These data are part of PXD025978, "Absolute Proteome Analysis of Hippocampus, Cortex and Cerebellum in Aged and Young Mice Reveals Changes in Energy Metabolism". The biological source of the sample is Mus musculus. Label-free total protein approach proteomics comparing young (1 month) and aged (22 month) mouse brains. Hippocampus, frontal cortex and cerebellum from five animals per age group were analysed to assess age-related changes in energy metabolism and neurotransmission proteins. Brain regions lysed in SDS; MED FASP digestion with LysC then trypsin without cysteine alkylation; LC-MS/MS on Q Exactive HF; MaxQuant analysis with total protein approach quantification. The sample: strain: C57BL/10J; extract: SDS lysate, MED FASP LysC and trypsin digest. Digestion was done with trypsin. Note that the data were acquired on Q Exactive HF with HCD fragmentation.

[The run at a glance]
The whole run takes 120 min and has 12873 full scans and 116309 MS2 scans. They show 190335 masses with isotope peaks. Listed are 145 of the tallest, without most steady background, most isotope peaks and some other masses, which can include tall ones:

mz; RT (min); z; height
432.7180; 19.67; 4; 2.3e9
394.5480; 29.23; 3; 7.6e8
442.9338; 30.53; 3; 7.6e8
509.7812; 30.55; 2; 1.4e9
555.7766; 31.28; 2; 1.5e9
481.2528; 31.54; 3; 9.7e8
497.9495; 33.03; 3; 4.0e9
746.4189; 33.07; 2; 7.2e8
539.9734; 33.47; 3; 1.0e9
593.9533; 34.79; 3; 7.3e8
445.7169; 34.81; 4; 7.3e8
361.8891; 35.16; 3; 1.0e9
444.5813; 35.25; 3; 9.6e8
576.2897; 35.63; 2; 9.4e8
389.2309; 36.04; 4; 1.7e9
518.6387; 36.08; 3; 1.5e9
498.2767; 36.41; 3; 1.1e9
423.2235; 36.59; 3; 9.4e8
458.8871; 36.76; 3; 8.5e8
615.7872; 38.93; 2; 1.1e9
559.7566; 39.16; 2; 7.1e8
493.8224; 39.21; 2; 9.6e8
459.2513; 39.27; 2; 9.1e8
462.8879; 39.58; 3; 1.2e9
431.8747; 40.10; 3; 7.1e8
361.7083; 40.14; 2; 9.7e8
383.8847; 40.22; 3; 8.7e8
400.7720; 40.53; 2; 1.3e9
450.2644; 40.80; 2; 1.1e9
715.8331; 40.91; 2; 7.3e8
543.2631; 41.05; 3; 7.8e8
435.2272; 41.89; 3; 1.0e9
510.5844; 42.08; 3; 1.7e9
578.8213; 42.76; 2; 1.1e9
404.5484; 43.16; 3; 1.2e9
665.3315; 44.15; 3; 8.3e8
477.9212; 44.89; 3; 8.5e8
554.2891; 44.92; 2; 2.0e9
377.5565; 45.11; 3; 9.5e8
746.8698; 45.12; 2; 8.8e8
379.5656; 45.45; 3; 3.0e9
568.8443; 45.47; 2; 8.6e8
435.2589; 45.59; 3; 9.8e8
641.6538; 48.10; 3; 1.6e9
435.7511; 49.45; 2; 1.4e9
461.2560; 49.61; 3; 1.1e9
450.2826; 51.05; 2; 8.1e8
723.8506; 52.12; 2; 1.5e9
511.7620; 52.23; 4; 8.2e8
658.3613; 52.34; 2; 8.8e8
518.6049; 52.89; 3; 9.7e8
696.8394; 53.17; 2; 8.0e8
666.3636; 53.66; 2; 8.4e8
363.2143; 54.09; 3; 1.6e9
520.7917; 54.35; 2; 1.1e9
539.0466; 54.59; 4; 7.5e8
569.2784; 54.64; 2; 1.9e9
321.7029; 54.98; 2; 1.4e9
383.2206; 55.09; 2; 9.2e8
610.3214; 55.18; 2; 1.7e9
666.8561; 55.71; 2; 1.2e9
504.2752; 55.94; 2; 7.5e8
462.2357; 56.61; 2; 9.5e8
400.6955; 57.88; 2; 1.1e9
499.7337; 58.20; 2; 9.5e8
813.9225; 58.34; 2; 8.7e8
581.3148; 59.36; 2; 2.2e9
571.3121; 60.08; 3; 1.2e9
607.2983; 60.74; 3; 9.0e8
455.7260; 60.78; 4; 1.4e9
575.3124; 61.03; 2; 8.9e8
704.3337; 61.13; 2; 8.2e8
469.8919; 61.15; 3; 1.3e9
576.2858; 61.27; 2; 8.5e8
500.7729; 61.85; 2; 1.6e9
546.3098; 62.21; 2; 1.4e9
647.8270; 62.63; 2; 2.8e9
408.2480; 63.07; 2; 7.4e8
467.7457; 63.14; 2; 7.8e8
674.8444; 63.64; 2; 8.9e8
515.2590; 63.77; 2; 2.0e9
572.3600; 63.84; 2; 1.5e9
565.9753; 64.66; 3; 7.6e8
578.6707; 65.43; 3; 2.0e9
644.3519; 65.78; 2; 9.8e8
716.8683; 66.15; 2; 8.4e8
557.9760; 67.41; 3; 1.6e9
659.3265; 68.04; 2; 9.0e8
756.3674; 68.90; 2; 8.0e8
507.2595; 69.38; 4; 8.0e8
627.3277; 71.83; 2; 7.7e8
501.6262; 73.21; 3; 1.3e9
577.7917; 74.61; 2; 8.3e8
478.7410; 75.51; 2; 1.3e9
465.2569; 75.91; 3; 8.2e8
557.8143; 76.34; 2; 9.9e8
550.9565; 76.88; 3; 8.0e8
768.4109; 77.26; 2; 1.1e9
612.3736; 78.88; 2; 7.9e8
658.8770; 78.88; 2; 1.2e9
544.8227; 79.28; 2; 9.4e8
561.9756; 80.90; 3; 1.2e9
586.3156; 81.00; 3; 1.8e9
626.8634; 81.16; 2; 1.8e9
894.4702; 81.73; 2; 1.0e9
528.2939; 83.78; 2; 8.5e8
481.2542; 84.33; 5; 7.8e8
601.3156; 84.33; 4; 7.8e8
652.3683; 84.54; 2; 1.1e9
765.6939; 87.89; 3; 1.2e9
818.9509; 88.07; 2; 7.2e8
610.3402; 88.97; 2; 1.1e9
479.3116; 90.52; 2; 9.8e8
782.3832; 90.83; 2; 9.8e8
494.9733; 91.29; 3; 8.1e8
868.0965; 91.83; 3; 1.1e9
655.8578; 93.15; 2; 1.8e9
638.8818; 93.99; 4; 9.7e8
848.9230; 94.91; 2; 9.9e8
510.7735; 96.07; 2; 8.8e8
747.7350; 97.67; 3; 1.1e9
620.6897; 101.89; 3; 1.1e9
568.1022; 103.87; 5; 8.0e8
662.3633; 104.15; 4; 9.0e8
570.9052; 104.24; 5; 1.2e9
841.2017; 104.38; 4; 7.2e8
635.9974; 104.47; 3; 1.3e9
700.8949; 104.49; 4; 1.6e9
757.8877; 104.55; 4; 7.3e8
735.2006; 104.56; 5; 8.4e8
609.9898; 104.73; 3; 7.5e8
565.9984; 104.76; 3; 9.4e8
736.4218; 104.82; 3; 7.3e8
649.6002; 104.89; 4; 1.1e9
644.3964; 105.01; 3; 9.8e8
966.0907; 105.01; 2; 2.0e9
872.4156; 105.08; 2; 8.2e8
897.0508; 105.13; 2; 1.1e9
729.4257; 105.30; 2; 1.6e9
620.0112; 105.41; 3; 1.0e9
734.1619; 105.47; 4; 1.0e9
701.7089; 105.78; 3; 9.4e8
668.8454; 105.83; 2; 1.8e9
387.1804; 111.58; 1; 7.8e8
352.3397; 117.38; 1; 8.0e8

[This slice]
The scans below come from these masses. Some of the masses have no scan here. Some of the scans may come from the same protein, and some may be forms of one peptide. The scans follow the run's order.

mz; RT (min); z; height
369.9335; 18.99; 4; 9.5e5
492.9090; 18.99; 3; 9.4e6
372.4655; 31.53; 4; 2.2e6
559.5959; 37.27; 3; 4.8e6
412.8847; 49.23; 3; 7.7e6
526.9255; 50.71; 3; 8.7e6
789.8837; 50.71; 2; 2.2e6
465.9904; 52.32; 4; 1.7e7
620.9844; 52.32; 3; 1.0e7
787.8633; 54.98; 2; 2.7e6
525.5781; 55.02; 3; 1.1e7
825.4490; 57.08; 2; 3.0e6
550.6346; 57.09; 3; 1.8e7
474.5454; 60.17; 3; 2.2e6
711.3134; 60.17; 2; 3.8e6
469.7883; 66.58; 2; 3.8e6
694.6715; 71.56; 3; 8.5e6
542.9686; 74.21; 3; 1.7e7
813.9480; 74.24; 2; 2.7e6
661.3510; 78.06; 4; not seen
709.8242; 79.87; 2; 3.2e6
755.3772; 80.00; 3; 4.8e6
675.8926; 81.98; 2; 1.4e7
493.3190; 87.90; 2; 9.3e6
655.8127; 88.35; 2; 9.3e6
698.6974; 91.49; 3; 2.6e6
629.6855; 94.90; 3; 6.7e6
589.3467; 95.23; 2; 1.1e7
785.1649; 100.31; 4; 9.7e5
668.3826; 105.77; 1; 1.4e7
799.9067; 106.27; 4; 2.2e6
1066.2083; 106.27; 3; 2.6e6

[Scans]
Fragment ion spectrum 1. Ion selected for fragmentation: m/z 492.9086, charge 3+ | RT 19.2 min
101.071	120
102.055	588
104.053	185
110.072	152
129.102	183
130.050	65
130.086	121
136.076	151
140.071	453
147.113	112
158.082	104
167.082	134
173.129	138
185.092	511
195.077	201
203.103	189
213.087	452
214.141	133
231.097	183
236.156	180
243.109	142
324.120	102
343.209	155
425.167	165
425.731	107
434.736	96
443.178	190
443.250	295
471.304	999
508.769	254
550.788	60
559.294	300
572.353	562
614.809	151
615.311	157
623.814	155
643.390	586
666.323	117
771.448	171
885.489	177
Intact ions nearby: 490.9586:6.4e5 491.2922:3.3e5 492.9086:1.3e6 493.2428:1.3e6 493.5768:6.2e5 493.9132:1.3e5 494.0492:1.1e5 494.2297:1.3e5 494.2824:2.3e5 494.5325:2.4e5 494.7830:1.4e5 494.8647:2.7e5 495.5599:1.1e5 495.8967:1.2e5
Peptide matches:
- ETETMNQATPARK [almost certain]
Fragment assignments:
imm. Q	101.07
a1	102.06
imm. M	104.05
y1-H2O	129.10
y1-NH3	130.09
y1	147.11
a2	203.10
b2-H2O	213.09
b2	231.10
y4²⁺	236.16
internal NQ	243.11
y8-NH3²⁺	434.74
b4-H2O	443.18
y8²⁺	443.25
y4	471.30
y9²⁺	508.77
y10²⁺	559.29
y5	572.35
y11-H2O²⁺	614.81
y11-H2O²⁺ M+1	615.31
y11²⁺	623.81
y6	643.39
y7	771.45
y8	885.49

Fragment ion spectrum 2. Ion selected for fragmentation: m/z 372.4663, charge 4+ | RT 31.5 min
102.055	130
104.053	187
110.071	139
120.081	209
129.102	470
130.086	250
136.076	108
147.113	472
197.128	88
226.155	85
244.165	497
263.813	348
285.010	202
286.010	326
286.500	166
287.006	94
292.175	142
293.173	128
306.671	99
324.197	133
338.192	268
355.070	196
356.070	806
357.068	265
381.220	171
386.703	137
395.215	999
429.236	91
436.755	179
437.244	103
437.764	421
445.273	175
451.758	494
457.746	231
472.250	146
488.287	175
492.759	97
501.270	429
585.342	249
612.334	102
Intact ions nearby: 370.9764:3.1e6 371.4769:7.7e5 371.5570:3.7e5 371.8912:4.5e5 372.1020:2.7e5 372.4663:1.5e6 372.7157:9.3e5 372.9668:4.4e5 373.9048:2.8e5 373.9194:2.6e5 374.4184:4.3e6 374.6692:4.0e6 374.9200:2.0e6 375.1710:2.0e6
Peptide matches:
- RRQPHNLPPFPK [almost certain]
Fragment assignments:
imm. H	110.07
imm. F	120.08
y1-H2O	129.10
y1-NH3	130.09
y1	147.11
y2-H2O	226.16
y2	244.17
b6³⁺	263.81
y5²⁺	293.17
b5²⁺	338.19
b6-NH3²⁺	386.70
b6²⁺	395.22
b7²⁺	451.76
y4	488.29
y5	585.34

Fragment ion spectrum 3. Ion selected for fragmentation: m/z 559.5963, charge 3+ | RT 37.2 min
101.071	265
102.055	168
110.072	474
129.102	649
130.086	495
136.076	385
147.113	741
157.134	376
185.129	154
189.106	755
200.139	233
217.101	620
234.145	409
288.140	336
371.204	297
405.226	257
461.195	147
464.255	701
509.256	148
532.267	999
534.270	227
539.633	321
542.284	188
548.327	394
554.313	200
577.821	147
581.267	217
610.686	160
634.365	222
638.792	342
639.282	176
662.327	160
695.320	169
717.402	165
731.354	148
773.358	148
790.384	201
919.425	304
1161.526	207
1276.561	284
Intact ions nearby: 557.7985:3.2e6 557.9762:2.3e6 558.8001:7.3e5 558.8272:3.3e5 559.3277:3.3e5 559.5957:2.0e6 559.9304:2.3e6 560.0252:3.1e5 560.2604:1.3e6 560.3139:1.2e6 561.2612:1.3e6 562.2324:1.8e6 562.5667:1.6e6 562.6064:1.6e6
Peptide matches:
- LCALDGGQEQQYHSK [almost certain]
Fragment assignments:
imm. Q	101.07
imm. E	102.06
imm. H	110.07
y1-H2O	129.10
y1-NH3	130.09
imm. Y	136.08
y1	147.11
internal AL-CO	157.13
internal AL	185.13
a2	189.11
b2	217.10
y2	234.15
b3	288.14
y3	371.20
y4	534.27
y10²⁺	581.27
y11²⁺	638.79
y5	662.33
y12²⁺	695.32
y6-NH3	773.36
y6	790.38
y7	919.43
y10	1161.53
y11	1276.56

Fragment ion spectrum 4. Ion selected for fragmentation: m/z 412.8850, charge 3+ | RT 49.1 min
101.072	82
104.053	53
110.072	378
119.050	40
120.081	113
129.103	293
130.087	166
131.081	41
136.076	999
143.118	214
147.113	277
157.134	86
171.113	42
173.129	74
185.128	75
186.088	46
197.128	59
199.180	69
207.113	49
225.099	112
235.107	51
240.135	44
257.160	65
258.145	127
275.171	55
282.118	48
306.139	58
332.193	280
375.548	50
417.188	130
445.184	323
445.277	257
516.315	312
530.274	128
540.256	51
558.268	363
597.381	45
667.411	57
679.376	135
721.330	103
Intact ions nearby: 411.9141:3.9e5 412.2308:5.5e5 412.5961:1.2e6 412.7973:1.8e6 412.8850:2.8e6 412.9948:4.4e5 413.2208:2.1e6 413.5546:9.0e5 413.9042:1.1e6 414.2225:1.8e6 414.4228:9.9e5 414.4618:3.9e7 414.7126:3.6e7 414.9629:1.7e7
Peptide matches:
- HSGYLYALGQK [almost certain]
Fragment assignments:
imm. Q	101.07
imm. H	110.07
y1-H2O	129.10
y1-NH3	130.09
imm. Y	136.08
internal LG-CO	143.12
y1	147.11
internal AL-CO	157.13
internal LG	171.11
internal AL	185.13
internal GQ	186.09
internal YA-CO	207.11
b2	225.10
internal YA	235.11
y2-H2O	257.16
y2-NH3	258.15
y2	275.17
b3	282.12
y3	332.19
a4	417.19
b4	445.18
y4	445.28
y5	516.32
a5	530.27
b5-H2O	540.26
b5	558.27
y6	679.38
b6	721.33

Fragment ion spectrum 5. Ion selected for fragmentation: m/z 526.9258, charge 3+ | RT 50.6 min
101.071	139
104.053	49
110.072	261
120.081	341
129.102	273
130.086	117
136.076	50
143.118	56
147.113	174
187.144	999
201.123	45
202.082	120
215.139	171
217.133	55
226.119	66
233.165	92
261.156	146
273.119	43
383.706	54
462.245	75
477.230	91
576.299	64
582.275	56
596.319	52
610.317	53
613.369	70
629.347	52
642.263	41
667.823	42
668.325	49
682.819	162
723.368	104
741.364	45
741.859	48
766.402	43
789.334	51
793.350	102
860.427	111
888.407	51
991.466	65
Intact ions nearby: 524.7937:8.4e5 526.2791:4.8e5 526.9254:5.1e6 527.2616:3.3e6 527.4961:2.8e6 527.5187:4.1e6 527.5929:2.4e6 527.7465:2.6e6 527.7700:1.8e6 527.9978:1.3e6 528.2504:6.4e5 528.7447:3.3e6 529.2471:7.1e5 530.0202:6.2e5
Peptide matches:
- TLSNATMHFVSENK [almost certain]
Fragment assignments:
imm. M	104.05
imm. H	110.07
imm. F	120.08
y1-H2O	129.10
y1-NH3	130.09
y1	147.11
a2	187.14
internal LS	201.12
internal SN	202.08
b2	215.14
y2	261.16
internal SNA	273.12
y4	477.23
y5	576.30
y10²⁺	582.28
y12²⁺	682.82
y6	723.37
y7	860.43
y8	991.47

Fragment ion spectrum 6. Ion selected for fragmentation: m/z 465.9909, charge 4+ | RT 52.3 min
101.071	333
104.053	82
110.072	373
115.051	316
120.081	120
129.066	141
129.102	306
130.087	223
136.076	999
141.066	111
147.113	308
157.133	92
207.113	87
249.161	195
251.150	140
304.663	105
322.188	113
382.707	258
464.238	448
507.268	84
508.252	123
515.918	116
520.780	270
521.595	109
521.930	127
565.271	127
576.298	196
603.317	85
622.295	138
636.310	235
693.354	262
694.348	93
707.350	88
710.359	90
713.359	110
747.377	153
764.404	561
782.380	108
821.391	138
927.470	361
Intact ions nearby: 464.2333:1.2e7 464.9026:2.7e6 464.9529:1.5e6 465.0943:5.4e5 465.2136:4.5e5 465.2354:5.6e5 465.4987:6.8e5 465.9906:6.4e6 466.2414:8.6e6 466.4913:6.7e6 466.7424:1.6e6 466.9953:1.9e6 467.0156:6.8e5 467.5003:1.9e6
Peptide matches:
- GGALHADAQLYADRFQK [almost certain]
Fragment assignments:
imm. Q	101.07
imm. H	110.07
b2	115.05
imm. F	120.08
internal GA	129.07
y1-H2O	129.10
y1-NH3	130.09
imm. Y	136.08
y1	147.11
internal LH	251.15
internal ALH	322.19
y6²⁺	382.71
y7²⁺	464.24
b6	507.27
y8²⁺	520.78
y13³⁺	521.60
y13³⁺ M+1	521.93
y9-NH3²⁺	576.30
b7	622.30
y12²⁺	713.36
y6-NH3	747.38
y6	764.40
b9	821.39
y7	927.47

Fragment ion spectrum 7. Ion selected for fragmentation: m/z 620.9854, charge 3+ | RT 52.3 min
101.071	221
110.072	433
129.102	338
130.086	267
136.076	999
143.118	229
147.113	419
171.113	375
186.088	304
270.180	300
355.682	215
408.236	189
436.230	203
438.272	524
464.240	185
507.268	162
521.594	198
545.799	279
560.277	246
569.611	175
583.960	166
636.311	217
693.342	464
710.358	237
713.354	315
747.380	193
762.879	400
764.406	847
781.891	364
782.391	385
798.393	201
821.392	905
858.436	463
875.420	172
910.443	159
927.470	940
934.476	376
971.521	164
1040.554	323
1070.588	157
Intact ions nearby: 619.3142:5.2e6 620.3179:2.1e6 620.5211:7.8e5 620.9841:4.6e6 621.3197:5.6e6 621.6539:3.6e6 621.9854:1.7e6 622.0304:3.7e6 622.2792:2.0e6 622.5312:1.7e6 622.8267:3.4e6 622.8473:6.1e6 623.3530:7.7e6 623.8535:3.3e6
Same neutral mass as scan 6, in a different charge state and at about the same time. The peaks in common include that scan's b6, b9, y1, y6, y7, y7²⁺ and y12²⁺.
Peptide matches:
- GGALHADAQLYADRFQK [almost certain]
Fragment assignments:
imm. Q	101.07
imm. H	110.07
y1-H2O	129.10
y1-NH3	130.09
imm. Y	136.08
y1	147.11
b3	186.09
a5	408.24
b5	436.23
y7²⁺	464.24
b6	507.27
y12²⁺	713.35
y6-NH3	747.38
y6	764.41
y13²⁺	781.89
y13²⁺ M+1	782.39
b9	821.39
y7-NH3	910.44
y7	927.47
b10	934.48
y8	1040.55
Probably mixed in: AVVIYQEPPPK (2+, m/z 620.85): b2 171.11, b3 270.18, y4 438.27, y7 858.44, y8 971.52, y9 1070.59

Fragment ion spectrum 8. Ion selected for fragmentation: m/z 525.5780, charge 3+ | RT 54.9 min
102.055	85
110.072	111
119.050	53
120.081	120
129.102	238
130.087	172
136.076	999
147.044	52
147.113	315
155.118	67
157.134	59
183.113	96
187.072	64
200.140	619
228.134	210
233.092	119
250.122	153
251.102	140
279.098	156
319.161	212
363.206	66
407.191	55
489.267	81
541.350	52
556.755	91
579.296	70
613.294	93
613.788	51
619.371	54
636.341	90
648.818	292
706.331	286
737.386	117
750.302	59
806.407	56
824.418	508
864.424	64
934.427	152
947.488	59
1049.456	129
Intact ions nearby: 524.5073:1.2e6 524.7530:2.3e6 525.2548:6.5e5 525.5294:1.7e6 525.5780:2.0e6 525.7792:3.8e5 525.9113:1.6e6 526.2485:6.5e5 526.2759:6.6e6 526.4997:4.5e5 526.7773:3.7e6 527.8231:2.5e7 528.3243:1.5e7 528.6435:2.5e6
Peptide matches:
- YDAIYRGEEDLCK [almost certain]
Fragment assignments:
imm. E	102.06
y1-H2O	129.10
y1-NH3	130.09
imm. Y	136.08
y1	147.11
internal DA	187.07
y2-NH3	233.09
y2	250.12
a2	251.10
b2	279.10
y3	363.21
y9²⁺	556.76
y10²⁺	613.29
y11²⁺	648.82
y12²⁺	706.33

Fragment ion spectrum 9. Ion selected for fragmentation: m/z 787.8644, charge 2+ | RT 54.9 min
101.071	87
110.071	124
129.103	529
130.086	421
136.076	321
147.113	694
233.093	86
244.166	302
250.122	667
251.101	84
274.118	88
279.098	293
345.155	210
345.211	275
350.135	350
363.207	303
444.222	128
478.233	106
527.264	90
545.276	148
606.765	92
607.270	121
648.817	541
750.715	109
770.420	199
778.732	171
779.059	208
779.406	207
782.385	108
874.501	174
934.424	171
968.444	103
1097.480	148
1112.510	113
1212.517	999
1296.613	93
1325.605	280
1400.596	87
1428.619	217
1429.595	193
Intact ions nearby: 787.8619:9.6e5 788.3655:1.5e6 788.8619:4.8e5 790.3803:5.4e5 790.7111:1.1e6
The same neutral mass as scan 8, at another charge and at about the same time. The peaks in common include that scan's b2, y1, y2, y3 and y11²⁺.
Peptide matches:
- YDAIYRGEEDLCK [almost certain]
Fragment assignments:
y1-H2O	129.10
y1-NH3	130.09
imm. Y	136.08
y1	147.11
y2-NH3	233.09
y2	250.12
a2	251.10
b2	279.10
b3	350.14
y3	363.21
y4	478.23
b10²⁺	606.77
y5	607.27
y11²⁺	648.82
b6	782.39
b8	968.44
b9	1097.48
y9	1112.51
b10	1212.52
b11	1325.61
b12	1428.62

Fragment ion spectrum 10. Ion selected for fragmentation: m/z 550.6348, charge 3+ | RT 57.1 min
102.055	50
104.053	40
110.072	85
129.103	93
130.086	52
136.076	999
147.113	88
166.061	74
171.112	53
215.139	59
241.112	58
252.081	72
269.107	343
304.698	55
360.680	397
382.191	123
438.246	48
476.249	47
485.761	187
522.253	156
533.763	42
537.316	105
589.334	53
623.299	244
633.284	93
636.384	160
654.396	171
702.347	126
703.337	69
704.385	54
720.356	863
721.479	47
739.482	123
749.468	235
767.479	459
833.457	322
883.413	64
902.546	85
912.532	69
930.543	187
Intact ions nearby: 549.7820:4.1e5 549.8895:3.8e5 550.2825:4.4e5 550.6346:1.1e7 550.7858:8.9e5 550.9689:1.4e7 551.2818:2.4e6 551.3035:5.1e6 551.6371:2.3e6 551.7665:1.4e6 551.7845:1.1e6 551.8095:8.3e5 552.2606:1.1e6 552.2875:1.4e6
Peptide matches:
- ELGRVVLYPTSNSSK [almost certain]
Fragment assignments:
a1	102.06
y1-H2O	129.10
y1-NH3	130.09
imm. Y	136.08
y1	147.11
internal LG	171.11
a2	215.14
y7²⁺	360.68
b4-H2O	438.25
y5	522.25
b5-H2O	537.32
y6	623.30
b6-H2O	636.38
b6	654.40
y7-H2O	702.35
y13²⁺	704.39
y7	720.36
a7	739.48
b7-H2O	749.47
b7	767.48
y8	883.41
a8	902.55
b8-H2O	912.53
b8	930.54

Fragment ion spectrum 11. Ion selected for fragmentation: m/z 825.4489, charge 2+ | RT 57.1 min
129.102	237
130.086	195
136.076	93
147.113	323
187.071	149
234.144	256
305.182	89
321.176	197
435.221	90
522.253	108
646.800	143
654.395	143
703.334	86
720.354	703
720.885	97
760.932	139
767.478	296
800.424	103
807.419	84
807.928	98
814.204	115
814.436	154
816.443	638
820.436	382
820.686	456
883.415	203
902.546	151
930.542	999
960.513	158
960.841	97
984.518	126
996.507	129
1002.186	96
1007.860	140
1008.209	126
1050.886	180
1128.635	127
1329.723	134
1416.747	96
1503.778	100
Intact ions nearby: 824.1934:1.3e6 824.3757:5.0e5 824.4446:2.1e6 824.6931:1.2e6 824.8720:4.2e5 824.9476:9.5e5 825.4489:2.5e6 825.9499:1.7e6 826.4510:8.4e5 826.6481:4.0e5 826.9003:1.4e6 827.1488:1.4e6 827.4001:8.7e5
Same neutral mass as scan 10, in a different charge state and at about the same time. The peaks in common include that scan's b6, b7, b8, y1, y5, y7 and y8.
Peptide matches:
- ELGRVVLYPTSNSSK [almost certain]
Fragment assignments:
y1-H2O	129.10
y1-NH3	130.09
imm. Y	136.08
y1	147.11
y2	234.14
y3	321.18
y4	435.22
y5	522.25
b6	654.40
y7-NH3	703.33
y7	720.35
y14²⁺	760.93
b7	767.48
prec-H2O²⁺	816.44
y8	883.42
a8	902.55
b8	930.54
y9	996.51
b10	1128.64
b12	1329.72
b13	1416.75
b14	1503.78

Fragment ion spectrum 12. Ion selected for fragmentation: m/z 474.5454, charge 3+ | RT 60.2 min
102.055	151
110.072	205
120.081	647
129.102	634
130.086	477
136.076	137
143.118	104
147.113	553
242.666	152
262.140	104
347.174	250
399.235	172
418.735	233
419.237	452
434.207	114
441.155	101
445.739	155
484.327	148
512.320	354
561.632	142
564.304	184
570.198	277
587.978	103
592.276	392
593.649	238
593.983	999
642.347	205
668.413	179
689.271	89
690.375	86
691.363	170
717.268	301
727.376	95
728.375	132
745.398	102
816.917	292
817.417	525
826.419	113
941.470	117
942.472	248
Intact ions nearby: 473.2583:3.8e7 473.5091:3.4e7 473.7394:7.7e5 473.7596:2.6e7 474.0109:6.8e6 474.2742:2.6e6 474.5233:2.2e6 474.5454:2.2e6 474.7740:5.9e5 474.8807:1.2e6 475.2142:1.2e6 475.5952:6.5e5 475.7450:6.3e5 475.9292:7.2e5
Peptide matches:
- HGMDEFISASPCK [almost certain]
Fragment assignments:
imm. E	102.06
imm. H	110.07
imm. F	120.08
y1-H2O	129.10
y1-NH3	130.09
y1	147.11
y3	347.17
y4	434.21
b4	441.16
b5	570.20
y6	592.28
a6	689.27
b6	717.27

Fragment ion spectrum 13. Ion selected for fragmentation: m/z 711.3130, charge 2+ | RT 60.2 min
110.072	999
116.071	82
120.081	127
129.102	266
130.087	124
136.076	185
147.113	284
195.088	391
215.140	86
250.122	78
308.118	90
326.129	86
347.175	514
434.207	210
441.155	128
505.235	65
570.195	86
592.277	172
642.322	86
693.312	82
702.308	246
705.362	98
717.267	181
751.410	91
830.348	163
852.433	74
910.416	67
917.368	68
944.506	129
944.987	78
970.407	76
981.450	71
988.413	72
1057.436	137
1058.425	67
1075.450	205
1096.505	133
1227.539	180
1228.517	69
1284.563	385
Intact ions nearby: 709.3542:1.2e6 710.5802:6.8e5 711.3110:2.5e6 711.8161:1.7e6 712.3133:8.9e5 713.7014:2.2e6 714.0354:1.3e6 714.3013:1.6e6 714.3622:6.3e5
Same neutral mass as scan 12, in a different charge state and at about the same time. Shared peaks include scan 12's b4, b5, b6, y1, y3, y4 and y6.
Peptide matches:
- HGMDEFISASPCK [almost certain]
Fragment assignments:
imm. H	110.07
imm. F	120.08
y1-H2O	129.10
y1-NH3	130.09
y1	147.11
b2	195.09
y2	250.12
b3-H2O	308.12
b3	326.13
y3	347.18
y4	434.21
b4	441.16
b5	570.20
y6	592.28
prec-H2O²⁺	702.31
y7	705.36
b6	717.27
b7	830.35
y8	852.43
b9-H2O	970.41
b9	988.41
b10-H2O	1057.44
b10	1075.45
y10	1096.51
y11	1227.54
y12	1284.56

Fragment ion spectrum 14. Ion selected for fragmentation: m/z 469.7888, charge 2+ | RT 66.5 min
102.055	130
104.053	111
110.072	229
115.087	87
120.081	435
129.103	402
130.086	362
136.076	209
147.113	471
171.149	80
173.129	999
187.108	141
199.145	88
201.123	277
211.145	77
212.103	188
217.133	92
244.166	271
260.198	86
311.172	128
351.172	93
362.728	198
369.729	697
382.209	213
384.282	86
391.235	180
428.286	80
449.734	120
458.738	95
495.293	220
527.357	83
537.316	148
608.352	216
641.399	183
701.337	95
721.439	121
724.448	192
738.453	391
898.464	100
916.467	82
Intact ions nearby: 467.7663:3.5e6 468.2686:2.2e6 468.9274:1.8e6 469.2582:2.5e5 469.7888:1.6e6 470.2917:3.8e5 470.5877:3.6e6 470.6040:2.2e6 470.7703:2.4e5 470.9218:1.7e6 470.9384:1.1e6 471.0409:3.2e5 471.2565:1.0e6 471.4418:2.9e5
Peptide matches:
- SLPNVALPK [almost certain]
Fragment assignments:
y1-H2O	129.10
y1-NH3	130.09
y1	147.11
a2	173.13
b2	201.12
internal LP	211.15
internal PN	212.10
y2	244.17
internal PNV	311.17
y7²⁺	369.73
internal PNVA	382.21
y4	428.29
internal PNVAL	495.29
y5	527.36
y6	641.40
y7	738.45

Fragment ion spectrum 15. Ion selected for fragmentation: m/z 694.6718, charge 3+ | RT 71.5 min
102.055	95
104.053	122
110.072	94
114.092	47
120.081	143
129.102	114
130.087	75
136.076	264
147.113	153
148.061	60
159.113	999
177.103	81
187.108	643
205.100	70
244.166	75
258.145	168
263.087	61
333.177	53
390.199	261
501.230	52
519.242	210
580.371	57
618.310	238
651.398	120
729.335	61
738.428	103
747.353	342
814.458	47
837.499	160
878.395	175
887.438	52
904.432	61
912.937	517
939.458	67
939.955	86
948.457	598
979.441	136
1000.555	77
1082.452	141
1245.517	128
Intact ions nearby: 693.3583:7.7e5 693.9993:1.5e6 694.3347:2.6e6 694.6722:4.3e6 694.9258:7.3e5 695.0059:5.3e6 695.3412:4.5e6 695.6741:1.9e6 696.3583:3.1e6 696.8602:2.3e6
Peptide matches:
- SVAPNRIVYCTMEVEGGEK [almost certain]
Fragment assignments:
imm. E	102.06
imm. M	104.05
y1-H2O	129.10
y1-NH3	130.09
imm. Y	136.08
y1	147.11
a2	159.11
b2	187.11
b3	258.15
y3	333.18
y4	390.20
y5-H2O	501.23
y5	519.24
y6	618.31
y13²⁺	729.34
b7	738.43
y7	747.35
b8	837.50
y8	878.40
y16²⁺	912.94
y17-H2O²⁺	939.46
y17-H2O²⁺ M+1	939.96
y17²⁺	948.46
y9	979.44
b9	1000.56
y10	1082.45
y11	1245.52

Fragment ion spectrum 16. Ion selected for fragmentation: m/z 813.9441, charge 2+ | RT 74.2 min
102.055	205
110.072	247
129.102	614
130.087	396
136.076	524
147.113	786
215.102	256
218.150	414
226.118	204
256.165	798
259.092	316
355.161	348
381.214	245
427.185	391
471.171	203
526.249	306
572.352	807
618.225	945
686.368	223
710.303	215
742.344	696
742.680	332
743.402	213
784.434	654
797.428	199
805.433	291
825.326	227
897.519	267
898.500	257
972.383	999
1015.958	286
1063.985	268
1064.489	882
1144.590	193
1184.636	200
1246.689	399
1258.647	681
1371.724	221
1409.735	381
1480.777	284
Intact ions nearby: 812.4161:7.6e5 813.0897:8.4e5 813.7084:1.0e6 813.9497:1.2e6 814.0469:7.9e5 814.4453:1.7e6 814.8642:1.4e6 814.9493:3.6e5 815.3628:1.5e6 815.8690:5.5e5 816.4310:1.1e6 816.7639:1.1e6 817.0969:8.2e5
Peptide matches:
- AALINYTRLTEYAK [highly likely]
Fragment assignments:
imm. E	102.06
y1-H2O	129.10
y1-NH3	130.09
imm. Y	136.08
y1	147.11
y2	218.15
b3	256.17
y3	381.21
y11²⁺	686.37
prec-NH3²⁺	805.43
y9	1144.59
b11	1246.69
y10	1258.65
y11	1371.72
b12	1409.74
b13	1480.78

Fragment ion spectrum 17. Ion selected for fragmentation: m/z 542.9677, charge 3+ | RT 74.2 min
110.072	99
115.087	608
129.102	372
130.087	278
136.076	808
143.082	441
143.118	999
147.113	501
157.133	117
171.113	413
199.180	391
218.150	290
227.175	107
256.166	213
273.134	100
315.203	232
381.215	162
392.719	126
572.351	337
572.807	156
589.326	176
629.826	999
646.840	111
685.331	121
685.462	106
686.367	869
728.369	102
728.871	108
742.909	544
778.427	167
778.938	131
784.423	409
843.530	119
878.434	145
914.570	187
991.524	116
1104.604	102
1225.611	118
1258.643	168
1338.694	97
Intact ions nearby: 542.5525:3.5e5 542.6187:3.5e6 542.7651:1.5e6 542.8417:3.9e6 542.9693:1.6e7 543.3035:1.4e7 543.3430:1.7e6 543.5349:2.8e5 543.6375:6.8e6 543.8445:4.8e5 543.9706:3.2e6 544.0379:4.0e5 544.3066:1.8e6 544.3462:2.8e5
Same neutral mass as scan 16, at another charge and at about the same time. The peaks in common include that scan's b3, y1, y2, y3, y10 and y11²⁺.
Peptide matches:
- AALINYTRLTEYAK [almost certain]
Fragment assignments:
a2	115.09
y1-H2O	129.10
y1-NH3	130.09
imm. Y	136.08
b2	143.08
y1	147.11
internal LI-CO	199.18
y2	218.15
internal LI	227.18
b3	256.17
y3	381.22
y9²⁺	572.81
y10²⁺	629.83
y11²⁺	686.37
y12²⁺	742.91
y13²⁺	778.43
y10	1258.64

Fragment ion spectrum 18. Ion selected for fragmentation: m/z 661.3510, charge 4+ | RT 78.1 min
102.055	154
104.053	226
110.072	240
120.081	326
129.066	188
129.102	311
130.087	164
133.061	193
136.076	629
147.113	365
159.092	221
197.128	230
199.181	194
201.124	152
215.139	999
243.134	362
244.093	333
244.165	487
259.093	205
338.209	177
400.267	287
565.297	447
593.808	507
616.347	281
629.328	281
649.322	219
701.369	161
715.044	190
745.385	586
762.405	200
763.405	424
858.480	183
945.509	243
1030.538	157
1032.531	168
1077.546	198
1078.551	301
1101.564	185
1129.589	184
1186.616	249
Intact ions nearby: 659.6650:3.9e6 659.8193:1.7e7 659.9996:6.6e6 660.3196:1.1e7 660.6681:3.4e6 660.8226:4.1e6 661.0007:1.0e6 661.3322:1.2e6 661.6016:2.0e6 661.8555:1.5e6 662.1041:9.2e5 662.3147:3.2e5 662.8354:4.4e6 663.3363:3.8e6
Peptide matches:
- EILGSPQRLYDLAGPSSIESEPRK [almost certain]
Fragment assignments:
a1	102.06
internal AG	129.07
y1-H2O	129.10
y1-NH3	130.09
imm. Y	136.08
y1	147.11
internal SI	201.12
a2	215.14
b2	243.13
b3-H2O	338.21
y3	400.27
y10²⁺	565.30
y11²⁺	593.81
y5	616.35
y12²⁺	629.33
y19³⁺	715.04
y6	745.39
y8	945.51
y9	1032.53
y10	1129.59
y11	1186.62

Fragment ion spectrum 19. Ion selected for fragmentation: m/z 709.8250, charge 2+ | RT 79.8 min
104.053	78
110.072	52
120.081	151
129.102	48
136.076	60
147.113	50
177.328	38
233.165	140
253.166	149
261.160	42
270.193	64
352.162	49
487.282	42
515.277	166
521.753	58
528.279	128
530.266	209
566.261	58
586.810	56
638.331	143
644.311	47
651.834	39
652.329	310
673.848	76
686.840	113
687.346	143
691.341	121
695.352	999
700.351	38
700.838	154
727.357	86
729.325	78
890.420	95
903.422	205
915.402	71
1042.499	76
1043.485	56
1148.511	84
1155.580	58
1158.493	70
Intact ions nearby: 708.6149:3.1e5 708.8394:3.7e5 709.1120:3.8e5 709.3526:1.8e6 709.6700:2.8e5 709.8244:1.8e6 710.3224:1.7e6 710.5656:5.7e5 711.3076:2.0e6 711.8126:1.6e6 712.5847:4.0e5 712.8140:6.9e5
Peptide matches:
- LFDQWYSNSMK [almost certain]
Fragment assignments:
imm. M	104.05
imm. F	120.08
y1-H2O	129.10
imm. Y	136.08
y1	147.11
a2	233.17
b2	261.16
y5	566.26
y6	729.33
y7	915.40
y9	1158.49

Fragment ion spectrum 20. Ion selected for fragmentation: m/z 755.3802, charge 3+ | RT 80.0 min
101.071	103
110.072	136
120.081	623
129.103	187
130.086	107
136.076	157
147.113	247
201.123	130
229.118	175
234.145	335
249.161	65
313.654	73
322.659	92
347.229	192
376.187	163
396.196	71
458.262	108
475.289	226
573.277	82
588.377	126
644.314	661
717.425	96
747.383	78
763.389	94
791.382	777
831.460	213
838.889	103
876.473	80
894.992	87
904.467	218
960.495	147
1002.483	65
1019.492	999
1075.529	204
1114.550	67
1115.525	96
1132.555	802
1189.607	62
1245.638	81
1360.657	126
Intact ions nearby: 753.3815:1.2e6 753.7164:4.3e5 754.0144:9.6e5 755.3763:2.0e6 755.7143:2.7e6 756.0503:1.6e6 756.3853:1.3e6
Peptide matches:
- RSQNSAFLDLGDENEIQLSK [almost certain]
Fragment assignments:
imm. Q	101.07
imm. F	120.08
y1-H2O	129.10
y1-NH3	130.09
y1	147.11
internal LS	201.12
internal LD	229.12
y2	234.15
b6-H2O²⁺	313.65
b6²⁺	322.66
y3	347.23
internal FLD	376.19
b7²⁺	396.20
y4-NH3	458.26
y4	475.29
b5	573.28
y5	588.38
b6	644.31
a7	763.39
b7	791.38
y7	831.46
b15²⁺	838.89
a8	876.47
b8	904.47
y8	960.50
b9	1019.49
y9	1075.53
y10-NH3	1115.53
b11	1189.61
y11	1245.64
y12	1360.66

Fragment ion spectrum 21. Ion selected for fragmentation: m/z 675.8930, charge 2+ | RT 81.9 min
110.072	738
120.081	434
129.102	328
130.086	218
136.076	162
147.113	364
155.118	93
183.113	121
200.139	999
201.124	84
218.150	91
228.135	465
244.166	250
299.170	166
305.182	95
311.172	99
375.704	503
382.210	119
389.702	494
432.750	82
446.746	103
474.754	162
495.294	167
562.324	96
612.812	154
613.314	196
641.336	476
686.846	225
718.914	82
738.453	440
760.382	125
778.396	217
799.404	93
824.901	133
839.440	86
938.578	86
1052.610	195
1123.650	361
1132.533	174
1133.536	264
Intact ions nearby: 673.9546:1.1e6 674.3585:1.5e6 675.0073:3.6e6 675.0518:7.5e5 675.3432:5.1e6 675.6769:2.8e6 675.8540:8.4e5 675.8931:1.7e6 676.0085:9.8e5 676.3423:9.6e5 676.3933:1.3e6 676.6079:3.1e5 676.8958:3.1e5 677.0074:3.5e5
Against scan 14, this peptide measures about 412.21 Da heavier. Recurring here: scan 14's y1, y2 and y7.
Peptide matches:
- NIANSLPNVALPK [almost certain]
Fragment assignments:
y1-H2O	129.10
y1-NH3	130.09
y1	147.11
a2	200.14
b2	228.14
y2	244.17
b3	299.17
internal PNV	311.17
internal PNVA	382.21
internal PNVAL	495.29
y11²⁺	562.32
y7	738.45
y10	1052.61
y11	1123.65
Probably mixed in: GRQLADHLGFEFFEASAK (3+, m/z 675.01): y2 218.15, y3 305.18, b6 641.34, b7 778.40, y7 799.40, y10 1132.53

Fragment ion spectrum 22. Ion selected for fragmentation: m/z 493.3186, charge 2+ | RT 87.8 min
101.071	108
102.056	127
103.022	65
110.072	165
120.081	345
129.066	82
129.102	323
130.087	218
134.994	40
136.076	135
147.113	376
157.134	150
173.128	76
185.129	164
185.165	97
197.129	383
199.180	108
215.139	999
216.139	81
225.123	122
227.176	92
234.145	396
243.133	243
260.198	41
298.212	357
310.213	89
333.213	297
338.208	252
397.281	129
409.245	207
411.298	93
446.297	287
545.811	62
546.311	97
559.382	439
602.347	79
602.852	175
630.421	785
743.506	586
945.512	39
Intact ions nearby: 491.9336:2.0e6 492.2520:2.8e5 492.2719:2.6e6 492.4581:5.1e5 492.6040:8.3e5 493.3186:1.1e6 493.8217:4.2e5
Peptide matches:
- EIIALLVSK [almost certain]
Fragment assignments:
a1	102.06
y1-H2O	129.10
y1-NH3	130.09
y1	147.11
internal IA-CO	157.13
internal IA	185.13
internal II-CO	199.18
a2	215.14
b2-H2O	225.12
internal II	227.18
y2	234.15
b2	243.13
internal IIA	298.21
y3	333.21
b3-H2O	338.21
internal ALLV	397.28
b4-H2O	409.25
internal IIAL	411.30
y4	446.30
y5	559.38
y6	630.42
y7	743.51

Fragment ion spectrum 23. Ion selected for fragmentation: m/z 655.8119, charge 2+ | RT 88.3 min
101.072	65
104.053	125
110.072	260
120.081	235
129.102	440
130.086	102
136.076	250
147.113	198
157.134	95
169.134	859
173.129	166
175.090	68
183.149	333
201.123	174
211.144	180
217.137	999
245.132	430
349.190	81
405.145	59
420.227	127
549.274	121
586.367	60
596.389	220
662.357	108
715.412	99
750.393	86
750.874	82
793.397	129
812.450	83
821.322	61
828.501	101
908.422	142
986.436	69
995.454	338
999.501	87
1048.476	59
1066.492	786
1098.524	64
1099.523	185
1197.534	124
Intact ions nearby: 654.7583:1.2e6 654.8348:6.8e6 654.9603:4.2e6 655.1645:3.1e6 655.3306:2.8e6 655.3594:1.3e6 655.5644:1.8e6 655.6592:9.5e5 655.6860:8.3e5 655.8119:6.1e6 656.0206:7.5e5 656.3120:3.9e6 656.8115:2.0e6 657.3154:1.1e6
Peptide matches:
- LMASDMIEACVK [almost certain]
Fragment assignments:
imm. M	104.05
y1-H2O	129.10
y1-NH3	130.09
y1	147.11
a2	217.14
b2	245.13
y3	349.19
internal MASD	405.15
y4	420.23
y5	549.27
y6	662.36
y7	793.40
y8	908.42
y9	995.45
y10-H2O	1048.48
y10	1066.49
y11	1197.53

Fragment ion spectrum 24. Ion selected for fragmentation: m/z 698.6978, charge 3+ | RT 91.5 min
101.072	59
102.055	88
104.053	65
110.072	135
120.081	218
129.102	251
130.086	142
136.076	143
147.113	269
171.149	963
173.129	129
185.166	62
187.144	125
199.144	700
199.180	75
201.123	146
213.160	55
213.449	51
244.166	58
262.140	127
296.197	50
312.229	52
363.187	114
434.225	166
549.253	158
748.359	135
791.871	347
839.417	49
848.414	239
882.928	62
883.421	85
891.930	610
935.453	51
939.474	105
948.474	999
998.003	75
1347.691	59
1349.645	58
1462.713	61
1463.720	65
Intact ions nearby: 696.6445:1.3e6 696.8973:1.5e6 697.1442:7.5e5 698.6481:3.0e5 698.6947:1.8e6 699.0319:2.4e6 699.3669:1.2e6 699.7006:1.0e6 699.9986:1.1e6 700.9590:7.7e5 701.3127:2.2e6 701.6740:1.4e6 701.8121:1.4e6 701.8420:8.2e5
Peptide matches:
- VVLSLSTQADRLFDDATDK [almost certain]
Fragment assignments:
imm. Q	101.07
imm. F	120.08
y1-H2O	129.10
y1-NH3	130.09
y1	147.11
a2	171.15
internal LS-CO	173.13
internal VL-CO	185.17
b2	199.14
internal LS	201.12
internal VL	213.16
y2	262.14
b3	312.23
y3	363.19
y4	434.23
y5	549.25
y13²⁺	748.36
y14²⁺	791.87
y15²⁺	848.41
y16-H2O²⁺	882.93
y16-NH3²⁺	883.42
y16²⁺	891.93
y17-H2O²⁺	939.47
y17²⁺	948.47
y18²⁺	998.00

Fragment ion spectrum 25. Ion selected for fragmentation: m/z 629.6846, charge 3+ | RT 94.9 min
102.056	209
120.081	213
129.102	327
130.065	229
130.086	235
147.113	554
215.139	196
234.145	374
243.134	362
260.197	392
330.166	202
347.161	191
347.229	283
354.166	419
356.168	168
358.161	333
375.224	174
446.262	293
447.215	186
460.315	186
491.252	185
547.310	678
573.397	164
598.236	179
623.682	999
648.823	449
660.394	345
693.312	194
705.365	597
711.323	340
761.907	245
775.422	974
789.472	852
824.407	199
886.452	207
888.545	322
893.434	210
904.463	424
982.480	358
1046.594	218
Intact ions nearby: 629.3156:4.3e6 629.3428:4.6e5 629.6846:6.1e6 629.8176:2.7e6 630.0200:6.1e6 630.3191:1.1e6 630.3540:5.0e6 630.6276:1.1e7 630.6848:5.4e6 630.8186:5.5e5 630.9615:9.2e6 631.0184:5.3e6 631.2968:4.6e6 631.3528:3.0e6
Peptide matches:
- QPNRMTLSAVSELILSK [almost certain]
Fragment assignments:
imm. E	102.06
y1-H2O	129.10
y1-NH3	130.09
y1	147.11
internal TL	215.14
y2	234.15
internal EL	243.13
internal SEL	330.17
y3	347.23
b6-NH3²⁺	356.17
y4	460.32
b9-H2O²⁺	491.25
y5	573.40
prec-H2O³⁺	623.68
b12-H2O²⁺	648.82
b13-H2O²⁺	705.37
b6-NH3	711.32
b14-H2O²⁺	761.91
y7	789.47
b7-NH3	824.41
y8	888.55
b9-NH3	982.48

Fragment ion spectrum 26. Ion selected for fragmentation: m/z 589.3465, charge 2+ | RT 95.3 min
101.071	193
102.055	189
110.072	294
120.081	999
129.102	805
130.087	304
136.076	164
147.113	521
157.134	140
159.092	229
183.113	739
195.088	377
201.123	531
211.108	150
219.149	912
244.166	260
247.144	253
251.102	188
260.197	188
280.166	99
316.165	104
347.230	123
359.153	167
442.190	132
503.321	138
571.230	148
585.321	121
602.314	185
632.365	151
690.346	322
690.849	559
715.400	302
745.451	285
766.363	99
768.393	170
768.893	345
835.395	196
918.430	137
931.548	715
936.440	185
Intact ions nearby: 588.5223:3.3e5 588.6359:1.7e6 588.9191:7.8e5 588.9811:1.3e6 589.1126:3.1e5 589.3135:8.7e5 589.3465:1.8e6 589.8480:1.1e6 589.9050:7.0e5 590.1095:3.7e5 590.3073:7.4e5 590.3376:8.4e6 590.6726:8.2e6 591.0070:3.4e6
Peptide matches:
- FVSVLEGVLSK [almost certain]
Fragment assignments:
imm. E	102.06
imm. F	120.08
y1-H2O	129.10
y1-NH3	130.09
y1	147.11
a2	219.15
b2	247.14
b3-H2O	316.17
y3	347.23
y5	503.32
y6	632.37
y7	745.45
y9	931.55
Probably mixed in: DYTRALDTLLEQTPK (3+, m/z 588.64): y2 244.17, y5 602.31, y6 715.40, b7 835.40, b8 936.44

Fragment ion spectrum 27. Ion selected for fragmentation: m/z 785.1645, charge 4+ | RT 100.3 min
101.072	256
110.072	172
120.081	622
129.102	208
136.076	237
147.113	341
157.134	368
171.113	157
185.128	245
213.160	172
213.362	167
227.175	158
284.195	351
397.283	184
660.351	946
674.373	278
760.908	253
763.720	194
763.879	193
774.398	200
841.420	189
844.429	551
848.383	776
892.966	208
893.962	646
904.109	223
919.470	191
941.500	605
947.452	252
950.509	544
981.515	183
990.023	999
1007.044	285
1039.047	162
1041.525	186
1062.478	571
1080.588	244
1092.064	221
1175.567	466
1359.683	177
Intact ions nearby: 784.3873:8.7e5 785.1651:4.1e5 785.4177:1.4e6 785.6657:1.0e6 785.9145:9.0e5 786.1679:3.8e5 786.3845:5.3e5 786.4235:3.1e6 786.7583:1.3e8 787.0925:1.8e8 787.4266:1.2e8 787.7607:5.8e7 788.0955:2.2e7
Peptide matches:
- ALQSLLESLTCPPYTPTQHLEREQALAK [highly likely]
Fragment assignments:
imm. Q	101.07
imm. H	110.07
y1-H2O	129.10
imm. Y	136.08
y1	147.11
a2	157.13
b2	185.13
y17³⁺	660.35
y13²⁺	760.91
y15²⁺	892.97
y16²⁺	941.50
y17-NH3²⁺	981.52
y17²⁺	990.02
y18²⁺	1041.53
y19²⁺	1092.06
b24-H2O²⁺	1359.68

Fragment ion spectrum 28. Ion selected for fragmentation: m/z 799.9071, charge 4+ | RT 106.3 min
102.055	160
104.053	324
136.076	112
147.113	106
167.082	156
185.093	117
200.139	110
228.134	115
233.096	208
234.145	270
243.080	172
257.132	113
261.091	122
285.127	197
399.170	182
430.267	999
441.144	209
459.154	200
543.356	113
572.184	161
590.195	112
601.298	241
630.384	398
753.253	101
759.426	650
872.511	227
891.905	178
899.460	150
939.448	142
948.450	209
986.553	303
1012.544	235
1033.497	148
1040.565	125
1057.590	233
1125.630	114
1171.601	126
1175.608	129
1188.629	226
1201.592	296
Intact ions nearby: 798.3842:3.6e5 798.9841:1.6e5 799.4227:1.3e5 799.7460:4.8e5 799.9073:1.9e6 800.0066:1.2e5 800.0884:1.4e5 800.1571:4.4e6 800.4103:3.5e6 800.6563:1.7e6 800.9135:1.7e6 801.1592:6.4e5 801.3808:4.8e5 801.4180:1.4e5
Peptide matches:
- EMESMYIEELRASVNLLMANLESLPVSK [highly likely]
Fragment assignments:
a1	102.06
imm. M	104.05
imm. Y	136.08
y1	147.11
internal NL-CO	200.14
internal NL	228.13
a2	233.10
y2	234.15
b2-H2O	243.08
b2	261.09
y4	430.27
b4-H2O	459.15
y5	543.36
b5-H2O	590.20
y6	630.38
b6-H2O	753.25
y7	759.43
y8	872.51
b15²⁺	891.91
b16-H2O²⁺	939.45
b16²⁺	948.45
y9	986.55
y10-NH3	1040.57
y10	1057.59
y11-NH3	1171.60
y11	1188.63

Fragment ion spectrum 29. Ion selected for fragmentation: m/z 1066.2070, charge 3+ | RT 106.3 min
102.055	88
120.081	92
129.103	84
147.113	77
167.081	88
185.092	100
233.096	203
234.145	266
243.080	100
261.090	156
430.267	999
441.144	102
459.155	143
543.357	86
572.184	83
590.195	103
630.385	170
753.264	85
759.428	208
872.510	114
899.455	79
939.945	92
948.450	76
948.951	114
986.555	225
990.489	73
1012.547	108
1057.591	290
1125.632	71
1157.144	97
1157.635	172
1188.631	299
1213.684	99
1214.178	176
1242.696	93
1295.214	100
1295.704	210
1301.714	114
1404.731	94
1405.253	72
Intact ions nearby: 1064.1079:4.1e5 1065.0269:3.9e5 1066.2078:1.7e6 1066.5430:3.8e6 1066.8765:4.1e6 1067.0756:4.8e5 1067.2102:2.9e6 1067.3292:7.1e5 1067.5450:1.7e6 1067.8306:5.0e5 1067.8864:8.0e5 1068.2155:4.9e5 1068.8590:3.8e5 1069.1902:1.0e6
Same neutral mass as scan 28, at another charge and at about the same time. The peaks in common include that scan's y4, y5, y6, y7, y8, y9, y10 and y11.
Peptide matches:
- EMESMYIEELRASVNLLMANLESLPVSK [almost certain]
Fragment assignments:
a1	102.06
y1-H2O	129.10
y1	147.11
a2	233.10
y2	234.15
b2-H2O	243.08
b2	261.09
y4	430.27
b4-H2O	459.16
y5	543.36
b5-H2O	590.20
y6	630.39
b6-H2O	753.26
y7	759.43
y8	872.51
b16-NH3²⁺	939.95
b16²⁺	948.45
b16²⁺ M+1	948.95
y9	986.56
y10	1057.59
y11	1188.63
y22²⁺	1213.68
y22²⁺ M+1	1214.18
y23²⁺	1295.21
y23²⁺ M+1	1295.70
y12	1301.71

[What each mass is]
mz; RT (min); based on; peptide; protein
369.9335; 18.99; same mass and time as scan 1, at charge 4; ETETMNQATPARK; a variant or close relative of Cadps2
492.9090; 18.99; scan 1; ETETMNQATPARK; a variant or close relative of Cadps2
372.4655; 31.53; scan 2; RRQPHNLPPFPK; Arfgef3
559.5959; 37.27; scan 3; LCALDGGQEQQYHSK; Cadps2
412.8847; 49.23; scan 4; HSGYLYALGQK; Cadps2
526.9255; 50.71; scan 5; TLSNATMHFVSENK; Cyria
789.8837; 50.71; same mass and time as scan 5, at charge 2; TLSNATMHFVSENK; Cyria
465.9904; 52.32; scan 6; GGALHADAQLYADRFQK; Cadps2
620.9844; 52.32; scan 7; GGALHADAQLYADRFQK; Cadps2
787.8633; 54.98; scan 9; YDAIYRGEEDLCK; Cadps2
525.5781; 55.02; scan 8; YDAIYRGEEDLCK; Cadps2
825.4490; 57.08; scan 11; ELGRVVLYPTSNSSK; Cadps2
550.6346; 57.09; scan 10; ELGRVVLYPTSNSSK; Cadps2
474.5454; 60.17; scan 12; HGMDEFISASPCK; Cadps2
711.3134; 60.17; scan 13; HGMDEFISASPCK; Cadps2
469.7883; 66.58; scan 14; SLPNVALPK; Cadps2
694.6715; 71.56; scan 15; SVAPNRIVYCTMEVEGGEK; Cadps2
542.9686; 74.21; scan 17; AALINYTRLTEYAK; Cadps2
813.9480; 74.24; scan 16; AALINYTRLTEYAK; Cadps2
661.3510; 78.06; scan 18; EILGSPQRLYDLAGPSSIESEPRK; Arfgef3
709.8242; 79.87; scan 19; LFDQWYSNSMK; Cadps2
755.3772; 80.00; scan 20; RSQNSAFLDLGDENEIQLSK; Cadps2
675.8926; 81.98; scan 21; NIANSLPNVALPK; Cadps2
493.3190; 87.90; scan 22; EIIALLVSK; Cadps2
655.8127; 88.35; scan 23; LMASDMIEACVK; Cadps2
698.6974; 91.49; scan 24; VVLSLSTQADRLFDDATDK; Arfgef3
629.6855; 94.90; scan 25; QPNRMTLSAVSELILSK; Cadps2
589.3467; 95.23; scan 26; FVSVLEGVLSK; Cadps2
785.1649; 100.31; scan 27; ALQSLLESLTCPPYTPTQHLEREQALAK; Cyria
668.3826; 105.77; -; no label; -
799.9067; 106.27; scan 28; EMESMYIEELRASVNLLMANLESLPVSK; Cadps2
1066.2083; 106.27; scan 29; EMESMYIEELRASVNLLMANLESLPVSK; Cadps2

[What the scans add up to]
- Scans 1, 3, 4, 6, 7, 8, 9, 10, 11, 12, 13, 14, 15, 16, 17, 19, 20, 21, 22, 23, 25, 26, 28 and 29: 18 peptides of Calcium-dependent secretion activator 2 (Cadps2, Q8BYR5) or of its close relatives.
- Scans 2, 18 and 24: 3 peptides of Brefeldin A-inhibited guanine nucleotide-exchange protein 3 (Arfgef3, Q3UGY8). These scans cover residues 368-391, 1108-1126 and 2025-2036 of its 2170 residues.
- Scans 5 and 27: 2 peptides of CYFIP-related Rac1 interactor A (Cyria, Q8BHZ0). These scans cover residues 102-129 and 199-212 of its 323 residues.